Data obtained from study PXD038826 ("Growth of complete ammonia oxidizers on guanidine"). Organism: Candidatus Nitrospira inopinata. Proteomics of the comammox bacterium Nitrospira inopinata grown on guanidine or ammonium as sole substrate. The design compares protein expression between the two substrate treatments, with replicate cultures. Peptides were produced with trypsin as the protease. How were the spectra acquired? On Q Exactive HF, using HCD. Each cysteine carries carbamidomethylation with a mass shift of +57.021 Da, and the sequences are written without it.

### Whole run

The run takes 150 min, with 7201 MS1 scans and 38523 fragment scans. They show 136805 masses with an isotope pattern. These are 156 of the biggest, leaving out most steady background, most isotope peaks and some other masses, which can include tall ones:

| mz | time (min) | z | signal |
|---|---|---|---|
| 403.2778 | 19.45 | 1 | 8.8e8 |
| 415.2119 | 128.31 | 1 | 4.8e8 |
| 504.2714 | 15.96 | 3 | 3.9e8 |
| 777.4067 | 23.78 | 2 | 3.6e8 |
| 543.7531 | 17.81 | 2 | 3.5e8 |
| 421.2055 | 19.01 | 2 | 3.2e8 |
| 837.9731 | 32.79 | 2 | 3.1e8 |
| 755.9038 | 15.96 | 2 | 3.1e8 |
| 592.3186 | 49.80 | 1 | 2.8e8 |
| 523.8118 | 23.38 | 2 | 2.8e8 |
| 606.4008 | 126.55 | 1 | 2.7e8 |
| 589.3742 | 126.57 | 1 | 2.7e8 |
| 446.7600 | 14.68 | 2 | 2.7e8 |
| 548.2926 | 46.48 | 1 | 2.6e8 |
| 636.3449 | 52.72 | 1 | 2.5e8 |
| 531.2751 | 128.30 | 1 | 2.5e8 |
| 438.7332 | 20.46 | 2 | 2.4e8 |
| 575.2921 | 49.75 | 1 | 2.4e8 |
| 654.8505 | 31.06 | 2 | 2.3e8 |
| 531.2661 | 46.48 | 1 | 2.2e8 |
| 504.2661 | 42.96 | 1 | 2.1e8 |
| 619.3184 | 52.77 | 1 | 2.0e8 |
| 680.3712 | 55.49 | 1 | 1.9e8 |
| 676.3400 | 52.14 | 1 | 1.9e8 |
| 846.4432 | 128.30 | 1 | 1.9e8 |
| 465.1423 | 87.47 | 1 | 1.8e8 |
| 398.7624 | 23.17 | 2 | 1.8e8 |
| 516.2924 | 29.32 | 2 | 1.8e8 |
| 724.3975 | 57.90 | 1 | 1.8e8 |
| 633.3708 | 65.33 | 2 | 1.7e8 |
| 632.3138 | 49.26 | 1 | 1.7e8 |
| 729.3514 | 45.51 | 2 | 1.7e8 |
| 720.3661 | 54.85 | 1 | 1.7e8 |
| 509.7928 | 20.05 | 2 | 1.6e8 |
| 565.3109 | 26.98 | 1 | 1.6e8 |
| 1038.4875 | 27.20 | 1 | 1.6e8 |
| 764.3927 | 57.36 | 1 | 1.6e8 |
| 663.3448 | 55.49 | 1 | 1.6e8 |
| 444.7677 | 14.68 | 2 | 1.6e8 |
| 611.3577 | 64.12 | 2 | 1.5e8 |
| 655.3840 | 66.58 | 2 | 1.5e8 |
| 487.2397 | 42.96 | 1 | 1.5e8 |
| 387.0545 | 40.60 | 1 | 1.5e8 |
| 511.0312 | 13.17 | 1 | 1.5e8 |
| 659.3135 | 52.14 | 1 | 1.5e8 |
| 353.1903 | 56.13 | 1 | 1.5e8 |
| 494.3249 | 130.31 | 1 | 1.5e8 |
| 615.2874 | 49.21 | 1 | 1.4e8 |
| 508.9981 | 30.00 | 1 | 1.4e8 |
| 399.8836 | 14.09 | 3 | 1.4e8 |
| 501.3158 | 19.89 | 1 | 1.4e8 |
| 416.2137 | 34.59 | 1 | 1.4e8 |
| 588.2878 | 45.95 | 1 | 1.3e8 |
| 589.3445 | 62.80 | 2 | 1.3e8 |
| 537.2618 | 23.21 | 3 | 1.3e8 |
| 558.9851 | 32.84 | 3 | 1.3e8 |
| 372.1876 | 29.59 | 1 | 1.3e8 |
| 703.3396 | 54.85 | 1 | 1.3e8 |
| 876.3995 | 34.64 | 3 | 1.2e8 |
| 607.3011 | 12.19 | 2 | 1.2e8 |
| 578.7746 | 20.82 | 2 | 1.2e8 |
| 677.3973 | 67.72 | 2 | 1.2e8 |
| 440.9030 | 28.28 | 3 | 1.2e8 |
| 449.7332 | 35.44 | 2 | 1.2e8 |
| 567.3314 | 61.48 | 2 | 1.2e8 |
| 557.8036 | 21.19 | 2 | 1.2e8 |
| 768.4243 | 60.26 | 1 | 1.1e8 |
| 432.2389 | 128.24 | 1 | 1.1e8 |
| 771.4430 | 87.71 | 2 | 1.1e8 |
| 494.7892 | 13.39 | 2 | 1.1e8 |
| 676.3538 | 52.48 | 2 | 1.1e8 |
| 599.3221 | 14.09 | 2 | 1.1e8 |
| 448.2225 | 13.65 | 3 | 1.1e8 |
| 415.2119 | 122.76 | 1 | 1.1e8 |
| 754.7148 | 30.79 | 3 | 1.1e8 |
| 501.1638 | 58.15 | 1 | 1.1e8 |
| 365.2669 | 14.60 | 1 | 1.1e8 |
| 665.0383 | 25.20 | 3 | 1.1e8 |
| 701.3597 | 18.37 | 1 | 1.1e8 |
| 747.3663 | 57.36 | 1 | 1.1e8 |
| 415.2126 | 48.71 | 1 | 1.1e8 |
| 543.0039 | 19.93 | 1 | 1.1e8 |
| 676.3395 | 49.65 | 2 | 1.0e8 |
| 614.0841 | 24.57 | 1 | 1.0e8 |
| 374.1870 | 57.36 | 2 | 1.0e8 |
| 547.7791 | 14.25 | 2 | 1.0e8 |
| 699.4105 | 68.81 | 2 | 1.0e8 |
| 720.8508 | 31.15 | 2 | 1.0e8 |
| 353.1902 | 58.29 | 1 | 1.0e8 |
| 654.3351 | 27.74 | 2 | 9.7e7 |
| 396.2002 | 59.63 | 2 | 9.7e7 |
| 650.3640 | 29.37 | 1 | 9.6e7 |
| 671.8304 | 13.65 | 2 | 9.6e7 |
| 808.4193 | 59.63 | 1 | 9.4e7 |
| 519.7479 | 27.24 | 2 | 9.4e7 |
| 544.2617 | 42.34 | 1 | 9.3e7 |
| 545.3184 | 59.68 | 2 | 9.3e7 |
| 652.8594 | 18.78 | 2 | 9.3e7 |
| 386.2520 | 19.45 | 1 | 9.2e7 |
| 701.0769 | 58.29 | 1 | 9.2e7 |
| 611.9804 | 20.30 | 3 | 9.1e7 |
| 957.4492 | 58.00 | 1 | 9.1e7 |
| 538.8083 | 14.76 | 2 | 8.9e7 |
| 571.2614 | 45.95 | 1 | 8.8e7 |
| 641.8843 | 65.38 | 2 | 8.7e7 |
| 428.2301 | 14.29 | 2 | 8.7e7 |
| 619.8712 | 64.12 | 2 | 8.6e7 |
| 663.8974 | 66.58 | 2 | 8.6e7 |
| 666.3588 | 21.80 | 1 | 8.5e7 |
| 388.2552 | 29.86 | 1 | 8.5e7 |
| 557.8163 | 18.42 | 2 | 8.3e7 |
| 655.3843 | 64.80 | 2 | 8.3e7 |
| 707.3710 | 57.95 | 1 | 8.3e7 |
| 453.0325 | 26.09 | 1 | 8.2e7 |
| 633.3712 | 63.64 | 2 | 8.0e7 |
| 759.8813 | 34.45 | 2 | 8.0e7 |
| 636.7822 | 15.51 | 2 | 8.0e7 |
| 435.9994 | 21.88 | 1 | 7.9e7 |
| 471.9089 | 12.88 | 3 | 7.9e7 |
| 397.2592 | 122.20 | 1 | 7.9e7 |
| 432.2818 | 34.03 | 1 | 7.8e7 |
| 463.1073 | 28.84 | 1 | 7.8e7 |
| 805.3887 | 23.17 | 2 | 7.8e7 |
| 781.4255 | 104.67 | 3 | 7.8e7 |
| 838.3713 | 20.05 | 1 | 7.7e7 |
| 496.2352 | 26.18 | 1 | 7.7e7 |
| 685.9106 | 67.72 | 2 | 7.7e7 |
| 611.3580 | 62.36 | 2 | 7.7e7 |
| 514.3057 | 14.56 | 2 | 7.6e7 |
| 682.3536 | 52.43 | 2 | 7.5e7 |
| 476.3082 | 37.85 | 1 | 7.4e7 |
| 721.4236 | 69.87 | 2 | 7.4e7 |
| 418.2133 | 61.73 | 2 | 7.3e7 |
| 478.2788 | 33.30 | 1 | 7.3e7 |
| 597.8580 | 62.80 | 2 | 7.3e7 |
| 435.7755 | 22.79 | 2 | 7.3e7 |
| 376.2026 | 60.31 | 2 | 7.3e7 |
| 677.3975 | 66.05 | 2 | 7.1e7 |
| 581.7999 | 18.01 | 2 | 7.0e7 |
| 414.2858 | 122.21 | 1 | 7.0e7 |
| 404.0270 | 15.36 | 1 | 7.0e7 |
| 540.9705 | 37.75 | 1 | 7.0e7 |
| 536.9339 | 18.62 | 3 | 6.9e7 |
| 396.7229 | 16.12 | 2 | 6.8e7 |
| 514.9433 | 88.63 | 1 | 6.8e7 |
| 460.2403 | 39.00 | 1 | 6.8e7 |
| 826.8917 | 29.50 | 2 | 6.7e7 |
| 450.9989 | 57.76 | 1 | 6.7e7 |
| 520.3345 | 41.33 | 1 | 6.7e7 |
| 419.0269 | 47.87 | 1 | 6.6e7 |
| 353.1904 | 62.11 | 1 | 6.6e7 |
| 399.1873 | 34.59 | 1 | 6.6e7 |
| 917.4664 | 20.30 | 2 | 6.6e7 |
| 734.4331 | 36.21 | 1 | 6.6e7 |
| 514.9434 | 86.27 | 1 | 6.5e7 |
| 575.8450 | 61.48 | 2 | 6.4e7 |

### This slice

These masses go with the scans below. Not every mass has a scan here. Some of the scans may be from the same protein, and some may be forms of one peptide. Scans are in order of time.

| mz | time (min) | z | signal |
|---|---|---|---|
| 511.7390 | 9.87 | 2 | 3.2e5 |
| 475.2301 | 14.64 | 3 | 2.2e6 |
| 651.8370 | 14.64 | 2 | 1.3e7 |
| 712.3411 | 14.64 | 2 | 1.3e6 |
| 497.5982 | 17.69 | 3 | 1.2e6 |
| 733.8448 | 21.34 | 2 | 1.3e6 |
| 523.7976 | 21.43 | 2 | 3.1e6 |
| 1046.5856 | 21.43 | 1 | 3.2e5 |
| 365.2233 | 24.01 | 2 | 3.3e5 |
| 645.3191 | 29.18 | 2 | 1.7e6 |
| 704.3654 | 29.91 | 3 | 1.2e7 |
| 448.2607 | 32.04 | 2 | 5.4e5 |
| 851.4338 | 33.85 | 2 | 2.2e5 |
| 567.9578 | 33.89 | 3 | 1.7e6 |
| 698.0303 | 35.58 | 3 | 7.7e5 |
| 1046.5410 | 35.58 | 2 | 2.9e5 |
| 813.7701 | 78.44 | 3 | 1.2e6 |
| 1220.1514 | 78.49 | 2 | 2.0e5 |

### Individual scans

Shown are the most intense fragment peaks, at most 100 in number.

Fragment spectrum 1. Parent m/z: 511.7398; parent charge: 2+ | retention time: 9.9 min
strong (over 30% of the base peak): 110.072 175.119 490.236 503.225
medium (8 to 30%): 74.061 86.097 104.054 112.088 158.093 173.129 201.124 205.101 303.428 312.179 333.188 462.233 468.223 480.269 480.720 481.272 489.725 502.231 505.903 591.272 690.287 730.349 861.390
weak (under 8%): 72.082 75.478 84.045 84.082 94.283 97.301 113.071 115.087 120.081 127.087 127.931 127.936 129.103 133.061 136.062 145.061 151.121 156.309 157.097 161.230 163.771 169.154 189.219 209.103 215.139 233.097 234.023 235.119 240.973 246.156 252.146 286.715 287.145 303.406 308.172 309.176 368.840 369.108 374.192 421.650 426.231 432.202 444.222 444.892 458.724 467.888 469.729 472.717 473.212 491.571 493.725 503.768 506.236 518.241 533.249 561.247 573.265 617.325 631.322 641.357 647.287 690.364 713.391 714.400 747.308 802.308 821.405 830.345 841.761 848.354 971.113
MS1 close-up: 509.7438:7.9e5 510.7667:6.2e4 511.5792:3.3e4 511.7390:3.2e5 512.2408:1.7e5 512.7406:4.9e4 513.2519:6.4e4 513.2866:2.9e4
Match: [Carbamyl]-TMREEGTR
Match confidence: 85%
From: Putative Universal stress protein (NITINOP_0546, A0A0S4KV56, Candidatus Nitrospira)
Annotated peaks: {"y1": 175.119, "y3": 333.188, "y4": 462.233, "y5": 591.272, "y6++": 374.192, "b1": 145.061, "b3": 432.202, "b4": 561.247, "b5": 690.287, "b6": 747.308, "b7": 848.354, "y1-NH3": 158.093, "y4-H2O": 444.222, "y5-H2O": 573.265, "y6-NH3": 730.349, "y7-NH3": 861.390, "b7-H2O": 830.345, "a4": 533.249, "parent-NH3++": 503.225, "imm(T)": 74.061, "imm(E-H2O)": 84.045, "imm(M)": 104.054, "imm(R-NH3)": 112.088}

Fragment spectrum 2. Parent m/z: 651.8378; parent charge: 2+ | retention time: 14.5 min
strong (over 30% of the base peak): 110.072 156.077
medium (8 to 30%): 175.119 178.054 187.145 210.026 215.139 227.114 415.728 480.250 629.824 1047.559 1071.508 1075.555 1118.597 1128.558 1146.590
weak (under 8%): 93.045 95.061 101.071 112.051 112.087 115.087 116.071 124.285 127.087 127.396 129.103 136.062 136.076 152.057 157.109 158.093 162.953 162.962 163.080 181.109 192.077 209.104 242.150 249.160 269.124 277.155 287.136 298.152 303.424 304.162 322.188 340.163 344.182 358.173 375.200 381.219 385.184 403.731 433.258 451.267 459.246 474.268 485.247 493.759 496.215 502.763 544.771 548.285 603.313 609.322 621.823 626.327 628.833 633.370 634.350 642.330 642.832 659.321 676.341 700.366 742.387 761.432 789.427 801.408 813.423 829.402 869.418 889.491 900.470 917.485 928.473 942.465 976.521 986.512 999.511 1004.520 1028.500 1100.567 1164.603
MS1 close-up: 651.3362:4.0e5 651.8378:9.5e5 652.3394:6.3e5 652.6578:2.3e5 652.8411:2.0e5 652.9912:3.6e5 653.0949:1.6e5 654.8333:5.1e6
Match: TIEEAREVAER
Match confidence: 99%
From: Ribonuclease Y (rny, A0A0S4KVB0, Candidatus Nitrospira)
Annotated peaks: {"y1": 175.119, "y2": 304.162, "y3": 375.200, "y4": 474.268, "y5": 603.313, "y7++": 415.728, "y8++": 480.250, "y9++": 544.771, "b2": 215.139, "b3": 344.182, "b6": 700.366, "b7": 829.402, "b8": 928.473, "b9": 999.511, "b10": 1128.558, "y1-H2O": 157.109, "y1-NH3": 158.093, "y2-NH3": 287.136, "y3-NH3": 358.173, "y6-NH3": 742.387, "y7-NH3": 813.423, "y8-NH3": 942.465, "y9-NH3": 1071.508, "a2": 187.145, "a7": 801.408, "a10": 1100.567, "parent-H2O++": 642.832, "imm(R-NH3)": 112.087}

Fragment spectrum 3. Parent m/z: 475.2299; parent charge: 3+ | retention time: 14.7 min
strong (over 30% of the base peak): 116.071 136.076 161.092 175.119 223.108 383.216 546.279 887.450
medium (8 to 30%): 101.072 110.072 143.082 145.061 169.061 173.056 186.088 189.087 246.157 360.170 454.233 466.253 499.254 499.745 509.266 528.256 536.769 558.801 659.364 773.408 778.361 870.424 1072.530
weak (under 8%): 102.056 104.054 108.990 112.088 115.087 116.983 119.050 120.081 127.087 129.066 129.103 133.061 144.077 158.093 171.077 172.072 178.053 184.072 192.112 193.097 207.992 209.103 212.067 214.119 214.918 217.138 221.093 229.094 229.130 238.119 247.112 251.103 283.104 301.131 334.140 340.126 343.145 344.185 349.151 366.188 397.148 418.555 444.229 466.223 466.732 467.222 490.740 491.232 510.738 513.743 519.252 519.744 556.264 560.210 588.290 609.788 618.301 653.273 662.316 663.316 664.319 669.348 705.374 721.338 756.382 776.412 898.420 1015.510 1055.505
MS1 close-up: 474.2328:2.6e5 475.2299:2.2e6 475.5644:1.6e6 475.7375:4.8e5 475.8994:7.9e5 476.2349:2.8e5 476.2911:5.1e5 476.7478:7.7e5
Match: TSYGQNNLYHAR
Match confidence: 99%
From: Ribonuclease Y (rny, A0A0S4KVB0, Candidatus Nitrospira)
Annotated peaks: {"y1": 175.119, "y2": 246.157, "y3": 383.216, "y3++": 192.112, "y4": 546.279, "y5": 659.364, "y6": 773.408, "y7": 887.450, "y7++": 444.229, "y8": 1015.510, "y9": 1072.530, "y9++": 536.769, "y10++": 618.301, "b2": 189.087, "y1-NH3": 158.093, "y2-NH3": 229.130, "y3-NH3": 366.188, "y6-NH3": 756.382, "y7-NH3": 870.424, "y8-NH3++": 499.745, "y9-NH3": 1055.505, "y9-NH3++": 528.256, "y10-NH3++": 609.788, "b2-H2O": 171.077, "b3-H2O": 334.140, "a2": 161.092, "internal GQ": 186.088, "internal YG-CO": 193.097, "internal HA": 209.103, "internal YG": 221.093, "internal SY-CO": 223.108, "internal NN": 229.094, "internal SY": 251.103, "internal YH": 301.131, "internal YGQ": 349.151, "imm(Q)": 101.072, "imm(H)": 110.072, "imm(R-NH3)": 112.088, "imm(Y)": 136.076}

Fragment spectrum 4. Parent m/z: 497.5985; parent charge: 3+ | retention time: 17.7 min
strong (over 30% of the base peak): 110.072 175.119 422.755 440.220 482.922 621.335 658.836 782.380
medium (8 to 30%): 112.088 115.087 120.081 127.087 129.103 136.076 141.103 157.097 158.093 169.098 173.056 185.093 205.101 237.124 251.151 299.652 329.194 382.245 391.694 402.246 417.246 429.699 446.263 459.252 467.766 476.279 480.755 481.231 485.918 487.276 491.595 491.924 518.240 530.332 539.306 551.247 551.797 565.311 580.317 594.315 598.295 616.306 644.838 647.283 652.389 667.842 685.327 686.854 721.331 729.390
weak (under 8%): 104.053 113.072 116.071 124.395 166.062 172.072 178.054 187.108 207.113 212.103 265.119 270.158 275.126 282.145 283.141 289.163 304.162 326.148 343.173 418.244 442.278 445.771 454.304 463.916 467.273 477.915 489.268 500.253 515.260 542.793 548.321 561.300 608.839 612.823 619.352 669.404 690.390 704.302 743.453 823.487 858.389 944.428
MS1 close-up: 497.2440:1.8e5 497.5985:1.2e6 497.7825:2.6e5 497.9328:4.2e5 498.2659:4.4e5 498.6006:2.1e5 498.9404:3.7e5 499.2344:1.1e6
Match: TMREEGTRLLER
Match confidence: 99%
From: Putative Universal stress protein (NITINOP_0546, A0A0S4KV56, Candidatus Nitrospira)
Annotated peaks: {"y1": 175.119, "y2": 304.162, "y3": 417.246, "y4": 530.332, "y7++": 422.755, "y8++": 487.276, "y9++": 551.797, "y11+++": 463.916, "b4": 518.240, "b5": 647.283, "b6": 704.302, "b8++": 481.231, "b10++": 594.315, "b11++": 658.836, "y1-NH3": 158.093, "y5-NH3": 669.404, "y9-H2O++": 542.793, "y10-NH3++": 621.335, "y11-NH3++": 686.854, "b8-NH3": 944.428, "a2": 205.101, "parent-H2O+++": 491.595, "parent-NH3+++": 491.924, "imm(M)": 104.053, "imm(R-NH3)": 112.088}

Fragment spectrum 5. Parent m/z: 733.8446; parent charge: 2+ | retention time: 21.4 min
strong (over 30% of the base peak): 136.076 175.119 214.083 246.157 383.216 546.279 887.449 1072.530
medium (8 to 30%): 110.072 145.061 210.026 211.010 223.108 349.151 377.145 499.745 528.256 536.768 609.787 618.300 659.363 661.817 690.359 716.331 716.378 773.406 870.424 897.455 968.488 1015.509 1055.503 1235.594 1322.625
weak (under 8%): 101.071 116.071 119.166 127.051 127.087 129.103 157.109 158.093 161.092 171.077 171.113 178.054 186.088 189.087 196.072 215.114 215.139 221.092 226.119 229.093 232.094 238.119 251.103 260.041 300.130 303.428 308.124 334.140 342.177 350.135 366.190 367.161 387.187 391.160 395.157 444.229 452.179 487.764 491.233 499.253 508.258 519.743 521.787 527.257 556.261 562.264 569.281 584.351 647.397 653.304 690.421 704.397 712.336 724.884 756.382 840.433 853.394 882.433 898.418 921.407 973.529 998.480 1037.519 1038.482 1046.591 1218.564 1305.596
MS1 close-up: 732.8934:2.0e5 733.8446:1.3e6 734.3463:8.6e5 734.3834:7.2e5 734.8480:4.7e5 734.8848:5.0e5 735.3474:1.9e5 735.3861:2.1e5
Compared with scan 3, this peptide measures about 43.01 Da heavier. Recurring here: scan 3's y5, y6, y7, y7++, y8, y9, y9++ and y10++. Shifted by that mass: that scan's b2 to 232.094.
Match: [Carbamyl]-TSYGQNNLYHAR
Match confidence: 90%
From: Ribonuclease Y (rny, A0A0S4KVB0, Candidatus Nitrospira)
Annotated peaks: {"y1": 175.119, "y2": 246.157, "y3": 383.216, "y4": 546.279, "y5": 659.363, "y6": 773.406, "y7": 887.449, "y7++": 444.229, "y8": 1015.509, "y8++": 508.258, "y9": 1072.530, "y9++": 536.768, "y10": 1235.594, "y10++": 618.300, "y11": 1322.625, "y11++": 661.817, "b1": 145.061, "b2": 232.094, "b3": 395.157, "b4": 452.179, "b8": 921.407, "y1-H2O": 157.109, "y1-NH3": 158.093, "y3-NH3": 366.190, "y6-NH3": 756.382, "y7-NH3": 870.424, "y8-NH3": 998.480, "y8-NH3++": 499.745, "y9-NH3": 1055.503, "y9-NH3++": 528.256, "y10-NH3": 1218.564, "y10-NH3++": 609.787, "y11-NH3": 1305.596, "y11-NH3++": 653.304, "b2-H2O": 214.083, "b3-H2O": 377.145, "a3": 367.161, "internal GQ": 186.088, "internal YG": 221.092, "internal SY-CO": 223.108, "internal NN": 229.093, "internal SY": 251.103, "internal GQN": 300.130, "internal SYG": 308.124, "internal NNL": 342.177, "internal YGQ": 349.151, "imm(Q)": 101.071, "imm(H)": 110.072, "imm(Y)": 136.076}

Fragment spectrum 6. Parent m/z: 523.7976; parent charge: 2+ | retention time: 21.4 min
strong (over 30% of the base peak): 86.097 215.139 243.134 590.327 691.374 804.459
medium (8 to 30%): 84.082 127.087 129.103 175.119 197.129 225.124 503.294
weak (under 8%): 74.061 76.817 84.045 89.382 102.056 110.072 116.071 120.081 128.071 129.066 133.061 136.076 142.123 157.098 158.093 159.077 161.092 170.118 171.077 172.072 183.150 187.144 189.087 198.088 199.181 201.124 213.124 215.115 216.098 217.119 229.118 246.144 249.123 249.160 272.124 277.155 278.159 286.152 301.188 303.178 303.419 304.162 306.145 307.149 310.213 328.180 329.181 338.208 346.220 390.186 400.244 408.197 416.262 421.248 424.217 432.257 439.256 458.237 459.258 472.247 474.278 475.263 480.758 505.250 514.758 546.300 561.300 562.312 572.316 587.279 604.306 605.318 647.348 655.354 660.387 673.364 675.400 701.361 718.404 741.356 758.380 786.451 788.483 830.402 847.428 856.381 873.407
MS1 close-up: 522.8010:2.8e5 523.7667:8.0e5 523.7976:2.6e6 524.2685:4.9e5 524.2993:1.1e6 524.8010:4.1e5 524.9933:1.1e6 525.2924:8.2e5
Match: EIITSSIQR
Match confidence: 99%
From: Ribonuclease Y (rny, A0A0S4KVB0, Candidatus Nitrospira)
Annotated peaks: {"y1": 175.119, "y2": 303.178, "y3": 416.262, "y4": 503.294, "y5": 590.327, "y6": 691.374, "y7": 804.459, "b2": 243.134, "y1-NH3": 158.093, "y2-NH3": 286.152, "y5-H2O": 572.316, "y6-H2O": 673.364, "y7-H2O": 786.451, "b2-H2O": 225.124, "b3-H2O": 338.208, "b4-H2O": 439.256, "a1": 102.056, "a2": 215.139, "internal TS-CO": 161.092, "internal TS-H2O": 171.077, "internal TS": 189.087, "internal SI": 201.124, "internal SIQ": 329.181, "imm(T)": 74.061, "imm(E-H2O)": 84.045, "imm(L/I)": 86.097}

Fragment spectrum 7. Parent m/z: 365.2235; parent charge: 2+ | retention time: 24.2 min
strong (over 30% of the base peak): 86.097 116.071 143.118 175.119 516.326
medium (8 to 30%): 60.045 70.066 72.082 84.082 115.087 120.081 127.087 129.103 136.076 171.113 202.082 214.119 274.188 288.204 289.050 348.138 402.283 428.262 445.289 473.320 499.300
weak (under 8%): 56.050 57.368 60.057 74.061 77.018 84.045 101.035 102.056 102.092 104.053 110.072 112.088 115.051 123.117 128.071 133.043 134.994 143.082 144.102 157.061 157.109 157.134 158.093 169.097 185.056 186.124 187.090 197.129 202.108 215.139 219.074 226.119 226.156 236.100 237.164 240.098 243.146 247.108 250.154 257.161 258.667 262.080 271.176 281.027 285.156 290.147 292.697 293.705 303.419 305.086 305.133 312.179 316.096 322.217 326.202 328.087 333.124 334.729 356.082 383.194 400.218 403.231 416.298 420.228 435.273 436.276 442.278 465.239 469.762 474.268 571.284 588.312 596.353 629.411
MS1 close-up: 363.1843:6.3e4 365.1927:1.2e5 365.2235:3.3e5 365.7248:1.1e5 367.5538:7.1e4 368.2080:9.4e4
Match: unidentified

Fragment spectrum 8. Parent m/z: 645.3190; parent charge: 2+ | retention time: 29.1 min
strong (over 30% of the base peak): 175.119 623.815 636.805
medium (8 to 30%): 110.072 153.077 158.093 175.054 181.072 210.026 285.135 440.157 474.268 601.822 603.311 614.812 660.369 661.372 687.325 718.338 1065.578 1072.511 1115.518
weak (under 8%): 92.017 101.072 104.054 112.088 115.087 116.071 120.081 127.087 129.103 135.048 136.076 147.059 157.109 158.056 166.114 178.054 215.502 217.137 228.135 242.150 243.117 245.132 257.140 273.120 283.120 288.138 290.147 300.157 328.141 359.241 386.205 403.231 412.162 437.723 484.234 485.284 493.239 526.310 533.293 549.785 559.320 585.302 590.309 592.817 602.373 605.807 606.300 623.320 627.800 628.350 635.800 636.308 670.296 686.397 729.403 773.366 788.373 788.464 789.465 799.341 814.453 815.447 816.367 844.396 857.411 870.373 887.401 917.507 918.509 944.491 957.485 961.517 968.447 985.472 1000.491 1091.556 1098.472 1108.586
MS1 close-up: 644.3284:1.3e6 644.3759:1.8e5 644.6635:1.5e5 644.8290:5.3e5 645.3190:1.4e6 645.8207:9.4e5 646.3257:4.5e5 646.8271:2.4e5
Match: [Carbamyl]-MLQRDEALDR
Match confidence: 90%
From: Ribonuclease Y (rny, A0A0S4KVB0, Candidatus Nitrospira)
Annotated peaks: {"y1": 175.119, "y2": 290.147, "y3": 403.231, "y4": 474.268, "y5": 603.311, "y6": 718.338, "y7++": 437.723, "b1": 175.054, "b2": 288.138, "b5": 687.325, "b6": 816.367, "b7": 887.401, "b8": 1000.491, "b9": 1115.518, "y1-H2O": 157.109, "y1-NH3": 158.093, "y2-NH3": 273.120, "y3-NH3": 386.205, "y5-H2O": 585.302, "y7-NH3": 857.411, "y8-NH3": 985.472, "y8-NH3++": 493.239, "y9-NH3++": 549.785, "b5-NH3": 670.296, "b6-NH3": 799.341, "b7-NH3": 870.373, "a1": 147.059, "a6": 788.373, "parent-H2O++": 636.308, "parent-NH3++": 636.805, "internal ALD": 300.157, "imm(Q)": 101.072, "imm(M)": 104.054, "imm(R-NH3)": 112.088}

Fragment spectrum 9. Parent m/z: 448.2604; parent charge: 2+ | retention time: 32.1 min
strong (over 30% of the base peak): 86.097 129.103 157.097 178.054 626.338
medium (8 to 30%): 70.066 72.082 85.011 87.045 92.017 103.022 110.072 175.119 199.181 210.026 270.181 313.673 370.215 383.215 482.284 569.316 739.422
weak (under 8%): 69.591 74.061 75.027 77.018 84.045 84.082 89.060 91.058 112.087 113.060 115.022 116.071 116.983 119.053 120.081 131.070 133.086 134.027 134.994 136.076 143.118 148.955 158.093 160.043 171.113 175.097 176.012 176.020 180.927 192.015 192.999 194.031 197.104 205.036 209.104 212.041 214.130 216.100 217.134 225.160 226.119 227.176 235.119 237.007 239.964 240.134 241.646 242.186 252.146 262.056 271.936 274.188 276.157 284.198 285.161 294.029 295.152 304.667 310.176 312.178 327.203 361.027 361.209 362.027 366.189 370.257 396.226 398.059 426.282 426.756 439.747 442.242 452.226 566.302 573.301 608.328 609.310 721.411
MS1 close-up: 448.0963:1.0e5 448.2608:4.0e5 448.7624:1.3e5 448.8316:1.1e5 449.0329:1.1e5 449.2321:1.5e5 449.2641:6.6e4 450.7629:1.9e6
Match: [Carbamyl]-LLGSVAHR
Match confidence: 85%
From: Putative Universal stress protein (NITINOP_0546, A0A0S4KV56, Candidatus Nitrospira)
Annotated peaks: {"y1": 175.119, "y2": 312.178, "y3": 383.215, "y4": 482.284, "y4++": 241.646, "y5": 569.316, "y5++": 285.161, "y6": 626.338, "y6++": 313.673, "y7": 739.422, "y7++": 370.215, "b1": 157.097, "b2": 270.181, "b3": 327.203, "y1-NH3": 158.093, "y2-NH3": 295.152, "y3-NH3": 366.189, "y5-H2O++": 276.157, "y6-H2O": 608.328, "y6-NH3": 609.310, "y6-H2O++": 304.667, "b4-H2O": 396.226, "a1": 129.103, "a2": 242.186, "parent-NH3++": 439.747, "internal LG-CO": 143.118, "internal LG": 171.113, "internal AH": 209.104, "imm(V)": 72.082, "imm(L/I)": 86.097, "imm(H)": 110.072, "imm(R-NH3)": 112.087}

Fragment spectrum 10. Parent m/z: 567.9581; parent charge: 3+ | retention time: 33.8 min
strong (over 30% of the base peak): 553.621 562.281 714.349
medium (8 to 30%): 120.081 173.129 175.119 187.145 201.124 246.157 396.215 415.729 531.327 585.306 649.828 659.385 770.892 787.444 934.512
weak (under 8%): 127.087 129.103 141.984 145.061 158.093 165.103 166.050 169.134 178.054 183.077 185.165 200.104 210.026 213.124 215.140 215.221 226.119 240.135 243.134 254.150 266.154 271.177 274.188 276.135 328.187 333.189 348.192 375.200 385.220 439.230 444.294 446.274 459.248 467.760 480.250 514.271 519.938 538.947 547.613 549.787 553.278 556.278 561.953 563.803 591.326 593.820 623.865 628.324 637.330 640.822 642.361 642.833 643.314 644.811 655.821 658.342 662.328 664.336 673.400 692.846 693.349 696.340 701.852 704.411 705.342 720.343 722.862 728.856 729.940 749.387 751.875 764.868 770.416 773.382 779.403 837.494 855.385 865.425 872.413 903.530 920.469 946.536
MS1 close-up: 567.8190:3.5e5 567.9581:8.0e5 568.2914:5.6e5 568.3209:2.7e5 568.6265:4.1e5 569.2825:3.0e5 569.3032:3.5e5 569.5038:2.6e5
Match: [Carbamyl]-TIEEAREVAEREAR
Match confidence: 90%
From: Ribonuclease Y (rny, A0A0S4KVB0, Candidatus Nitrospira)
Annotated peaks: {"y1": 175.119, "y2": 246.157, "y3": 375.200, "y4++": 266.154, "y7++": 415.729, "y8++": 480.250, "y10++": 593.820, "y11++": 658.342, "y11+++": 439.230, "y12++": 722.862, "y13++": 779.403, "y13+++": 519.938, "b1": 145.061, "b7": 872.413, "b11++": 664.336, "b12++": 728.856, "y1-NH3": 158.093, "y4-NH3": 514.271, "y5-NH3": 643.314, "y6-NH3": 714.349, "y9-NH3++": 549.787, "y10-NH3++": 585.306, "y11-NH3++": 649.828, "y13-NH3++": 770.892, "b2-H2O": 240.135, "b7-NH3": 855.385, "b11-NH3++": 655.821, "b12-NH3++": 720.343, "parent-H2O+++": 561.953, "parent-NH3+++": 562.281, "internal IE-CO": 215.140, "internal IE": 243.134, "internal REV": 385.220}

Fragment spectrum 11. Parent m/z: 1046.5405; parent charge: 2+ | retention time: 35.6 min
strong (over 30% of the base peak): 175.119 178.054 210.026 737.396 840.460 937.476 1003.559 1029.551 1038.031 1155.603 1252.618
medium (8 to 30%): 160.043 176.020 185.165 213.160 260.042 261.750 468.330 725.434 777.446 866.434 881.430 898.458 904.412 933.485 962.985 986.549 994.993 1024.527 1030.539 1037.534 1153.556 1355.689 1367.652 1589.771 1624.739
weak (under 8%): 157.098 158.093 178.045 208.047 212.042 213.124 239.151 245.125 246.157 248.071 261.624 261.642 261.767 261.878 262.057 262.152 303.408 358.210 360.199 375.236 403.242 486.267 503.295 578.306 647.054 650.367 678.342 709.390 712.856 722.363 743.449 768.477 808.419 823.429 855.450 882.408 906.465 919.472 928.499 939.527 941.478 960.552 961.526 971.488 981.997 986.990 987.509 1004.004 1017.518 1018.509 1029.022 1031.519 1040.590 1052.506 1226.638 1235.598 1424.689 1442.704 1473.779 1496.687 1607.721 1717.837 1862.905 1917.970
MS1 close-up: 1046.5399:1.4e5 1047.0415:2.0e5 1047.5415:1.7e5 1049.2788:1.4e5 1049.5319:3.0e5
Match: VIVRQEDVTDAESFQLSR
Match confidence: 99%
From: Ribonuclease Y (rny, A0A0S4KVB0, Candidatus Nitrospira)
Annotated peaks: {"y1": 175.119, "y2": 262.152, "y3": 375.236, "y4": 503.295, "y5": 650.367, "y6": 737.396, "y7": 866.434, "y8": 937.476, "y9": 1052.506, "y10": 1153.556, "y11": 1252.618, "y12": 1367.652, "y13": 1496.687, "y14": 1624.739, "b2": 213.160, "b4": 468.330, "b6": 725.434, "b7": 840.460, "b8": 939.527, "b10": 1155.603, "b10++": 578.306, "b11": 1226.638, "b12": 1355.689, "b12++": 678.342, "b13": 1442.704, "b14": 1589.771, "b15": 1717.837, "b17": 1917.970, "y1-NH3": 158.093, "y2-NH3": 245.125, "y3-NH3": 358.210, "y4-NH3": 486.267, "y8-H2O": 919.472, "y11-NH3": 1235.598, "y14-NH3": 1607.721, "y15-NH3++": 882.408, "y16-NH3": 1862.905, "b7-NH3": 823.429, "b13-H2O": 1424.689, "b13-H2O++": 712.856, "a2": 185.165, "parent-H2O++": 1037.534, "parent-NH3++": 1038.031}

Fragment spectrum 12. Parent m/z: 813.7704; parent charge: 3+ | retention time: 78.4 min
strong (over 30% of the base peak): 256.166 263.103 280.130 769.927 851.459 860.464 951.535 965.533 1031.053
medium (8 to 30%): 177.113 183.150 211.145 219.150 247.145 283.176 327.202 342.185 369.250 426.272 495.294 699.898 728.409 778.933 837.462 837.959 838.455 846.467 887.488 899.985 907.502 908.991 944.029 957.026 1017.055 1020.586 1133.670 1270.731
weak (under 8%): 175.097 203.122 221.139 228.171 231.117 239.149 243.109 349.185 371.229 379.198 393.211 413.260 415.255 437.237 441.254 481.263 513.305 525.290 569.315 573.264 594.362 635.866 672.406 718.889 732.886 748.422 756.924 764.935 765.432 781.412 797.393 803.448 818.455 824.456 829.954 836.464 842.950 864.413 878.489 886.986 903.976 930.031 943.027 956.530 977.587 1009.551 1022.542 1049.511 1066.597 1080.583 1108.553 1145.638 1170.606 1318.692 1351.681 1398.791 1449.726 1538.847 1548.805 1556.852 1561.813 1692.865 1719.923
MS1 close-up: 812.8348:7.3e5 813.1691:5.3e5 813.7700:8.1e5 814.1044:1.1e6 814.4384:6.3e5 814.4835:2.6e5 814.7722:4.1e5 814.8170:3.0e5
Match: [Carbamyl]-LVLGSVSHALLHQGTYPLMVFN
Match confidence: 85%
From: Putative Universal stress protein (NITINOP_0546, A0A0S4KV56, Candidatus Nitrospira)
Annotated peaks: {"y2": 280.130, "y3": 379.198, "b2": 256.166, "b3": 369.250, "b4": 426.272, "b5": 513.305, "b8": 836.464, "b9": 907.502, "b10": 1020.586, "b11": 1133.670, "b12": 1270.731, "b12++": 635.866, "b13": 1398.791, "b13++": 699.898, "b14++": 728.409, "b15": 1556.852, "b15++": 778.933, "b16": 1719.923, "b16++": 860.464, "b17++": 908.991, "b18++": 965.533, "b19++": 1031.053, "b20++": 1080.583, "y2-NH3": 263.103, "b5-H2O": 495.294, "b6-H2O": 594.362, "b8-H2O": 818.455, "b15-H2O": 1538.847, "b15-H2O++": 769.927, "b16-H2O++": 851.459, "b17-H2O++": 899.985, "b18-H2O++": 956.530, "b18-NH3++": 957.026, "b19-NH3++": 1022.542, "a2": 228.171, "internal PL-CO": 183.150, "internal MV-CO": 203.122, "internal PL": 211.145, "internal VF-CO": 219.150, "internal MV": 231.117, "internal VF": 247.145, "internal PLM": 342.185, "internal PLMV": 441.254}

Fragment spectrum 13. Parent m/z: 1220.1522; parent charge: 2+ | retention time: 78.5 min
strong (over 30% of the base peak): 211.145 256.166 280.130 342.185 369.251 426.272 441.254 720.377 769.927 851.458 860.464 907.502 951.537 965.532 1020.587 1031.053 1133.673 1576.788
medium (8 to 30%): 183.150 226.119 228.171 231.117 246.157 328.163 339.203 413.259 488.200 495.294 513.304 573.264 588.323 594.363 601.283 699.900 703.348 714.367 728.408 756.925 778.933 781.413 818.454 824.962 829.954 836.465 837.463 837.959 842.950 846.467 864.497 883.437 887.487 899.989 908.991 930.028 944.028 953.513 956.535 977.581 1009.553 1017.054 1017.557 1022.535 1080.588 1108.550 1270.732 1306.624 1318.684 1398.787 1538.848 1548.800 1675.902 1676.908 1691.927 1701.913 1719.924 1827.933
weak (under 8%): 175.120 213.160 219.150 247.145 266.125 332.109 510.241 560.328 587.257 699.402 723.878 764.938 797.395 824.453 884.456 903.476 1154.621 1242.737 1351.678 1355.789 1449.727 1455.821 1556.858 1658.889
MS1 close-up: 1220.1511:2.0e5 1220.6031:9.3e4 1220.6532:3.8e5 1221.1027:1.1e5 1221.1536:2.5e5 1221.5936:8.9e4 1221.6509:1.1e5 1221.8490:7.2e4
Same neutral mass as scan 12, in a different charge state and at about the same time. Shared peaks include that scan's b15++, b16, b16++, b17++, b18++, b19++, b20++ and y2.
Match: [Carbamyl]-LVLGSVSHALLHQGTYPLMVFN
Match confidence: 60%
From: Putative Universal stress protein (NITINOP_0546, A0A0S4KV56, Candidatus Nitrospira), if the peptide is right
Annotated peaks: {"y2": 280.130, "y4": 510.241, "y6": 720.377, "y7": 883.437, "y11": 1306.624, "y16": 1827.933, "b2": 256.166, "b3": 369.251, "b4": 426.272, "b5": 513.304, "b7": 699.402, "b8": 836.465, "b9": 907.502, "b10": 1020.587, "b11": 1133.673, "b12": 1270.732, "b13": 1398.787, "b13++": 699.900, "b14": 1455.821, "b14++": 728.408, "b15": 1556.858, "b15++": 778.933, "b16": 1719.924, "b16++": 860.464, "b17++": 908.991, "b18++": 965.532, "b19++": 1031.053, "b20++": 1080.588, "y6-NH3": 703.348, "b5-H2O": 495.294, "b6-H2O": 594.363, "b8-H2O": 818.454, "b15-H2O": 1538.848, "b15-H2O++": 769.927, "b16-H2O": 1701.913, "b16-H2O++": 851.458, "b17-H2O++": 899.989, "b18-H2O++": 956.535, "b19-NH3++": 1022.535, "a2": 228.171, "a12": 1242.737, "a16": 1691.927, "internal PL-CO": 183.150, "internal PL": 211.145, "internal VL": 213.160, "internal VF-CO": 219.150, "internal MV": 231.117, "internal VF": 247.145, "internal HQ": 266.125, "internal PLM": 342.185, "internal PLMV": 441.254, "internal PLMVF": 588.323}

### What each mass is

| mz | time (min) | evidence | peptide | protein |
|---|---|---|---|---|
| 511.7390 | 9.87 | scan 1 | [Carbamyl]-TMREEGTR | Putative Universal stress protein (A0A0S4KV56) |
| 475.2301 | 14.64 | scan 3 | TSYGQNNLYHAR | rny |
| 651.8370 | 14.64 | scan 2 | TIEEAREVAER | rny |
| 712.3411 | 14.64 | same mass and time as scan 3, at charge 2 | TSYGQNNLYHAR | rny |
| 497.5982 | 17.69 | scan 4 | TMREEGTRLLER | Putative Universal stress protein (A0A0S4KV56) |
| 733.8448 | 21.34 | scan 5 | [Carbamyl]-TSYGQNNLYHAR | rny |
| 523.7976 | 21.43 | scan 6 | EIITSSIQR | rny |
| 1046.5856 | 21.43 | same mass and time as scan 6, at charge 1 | EIITSSIQR | rny |
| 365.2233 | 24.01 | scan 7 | unknown | - |
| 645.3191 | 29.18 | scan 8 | [Carbamyl]-MLQRDEALDR | rny |
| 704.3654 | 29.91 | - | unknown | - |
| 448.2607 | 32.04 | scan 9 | [Carbamyl]-LLGSVAHR | Putative Universal stress protein (A0A0S4KV56) |
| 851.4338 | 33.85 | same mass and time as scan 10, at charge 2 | [Carbamyl]-TIEEAREVAEREAR | rny |
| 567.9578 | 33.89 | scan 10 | [Carbamyl]-TIEEAREVAEREAR | rny |
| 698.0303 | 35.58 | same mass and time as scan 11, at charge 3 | VIVRQEDVTDAESFQLSR | rny |
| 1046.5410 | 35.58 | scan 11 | VIVRQEDVTDAESFQLSR | rny |
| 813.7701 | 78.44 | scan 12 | [Carbamyl]-LVLGSVSHALLHQGTYPLMVFN | Putative Universal stress protein (A0A0S4KV56) |
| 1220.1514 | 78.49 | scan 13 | [Carbamyl]-LVLGSVSHALLHQGTYPLMVFN (uncertain) | Putative Universal stress protein (A0A0S4KV56), if the peptide is right |

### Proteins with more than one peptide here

- Scans 1, 4, 9 and 12: 4 peptides of Putative Universal stress protein (NITINOP_0546, A0A0S4KV56, Candidatus Nitrospira). These scans cover residues 60-71, 122-129 and 266-287 of its 287 residues. Scan 13 may belong here too.
- Scans 2, 3, 5, 6, 8, 10 and 11: 6 peptides of Ribonuclease Y (rny, A0A0S4KVB0, Candidatus Nitrospira). These scans cover residues 96-105, 183-205, 335-346 and 477-494 of its 525 residues.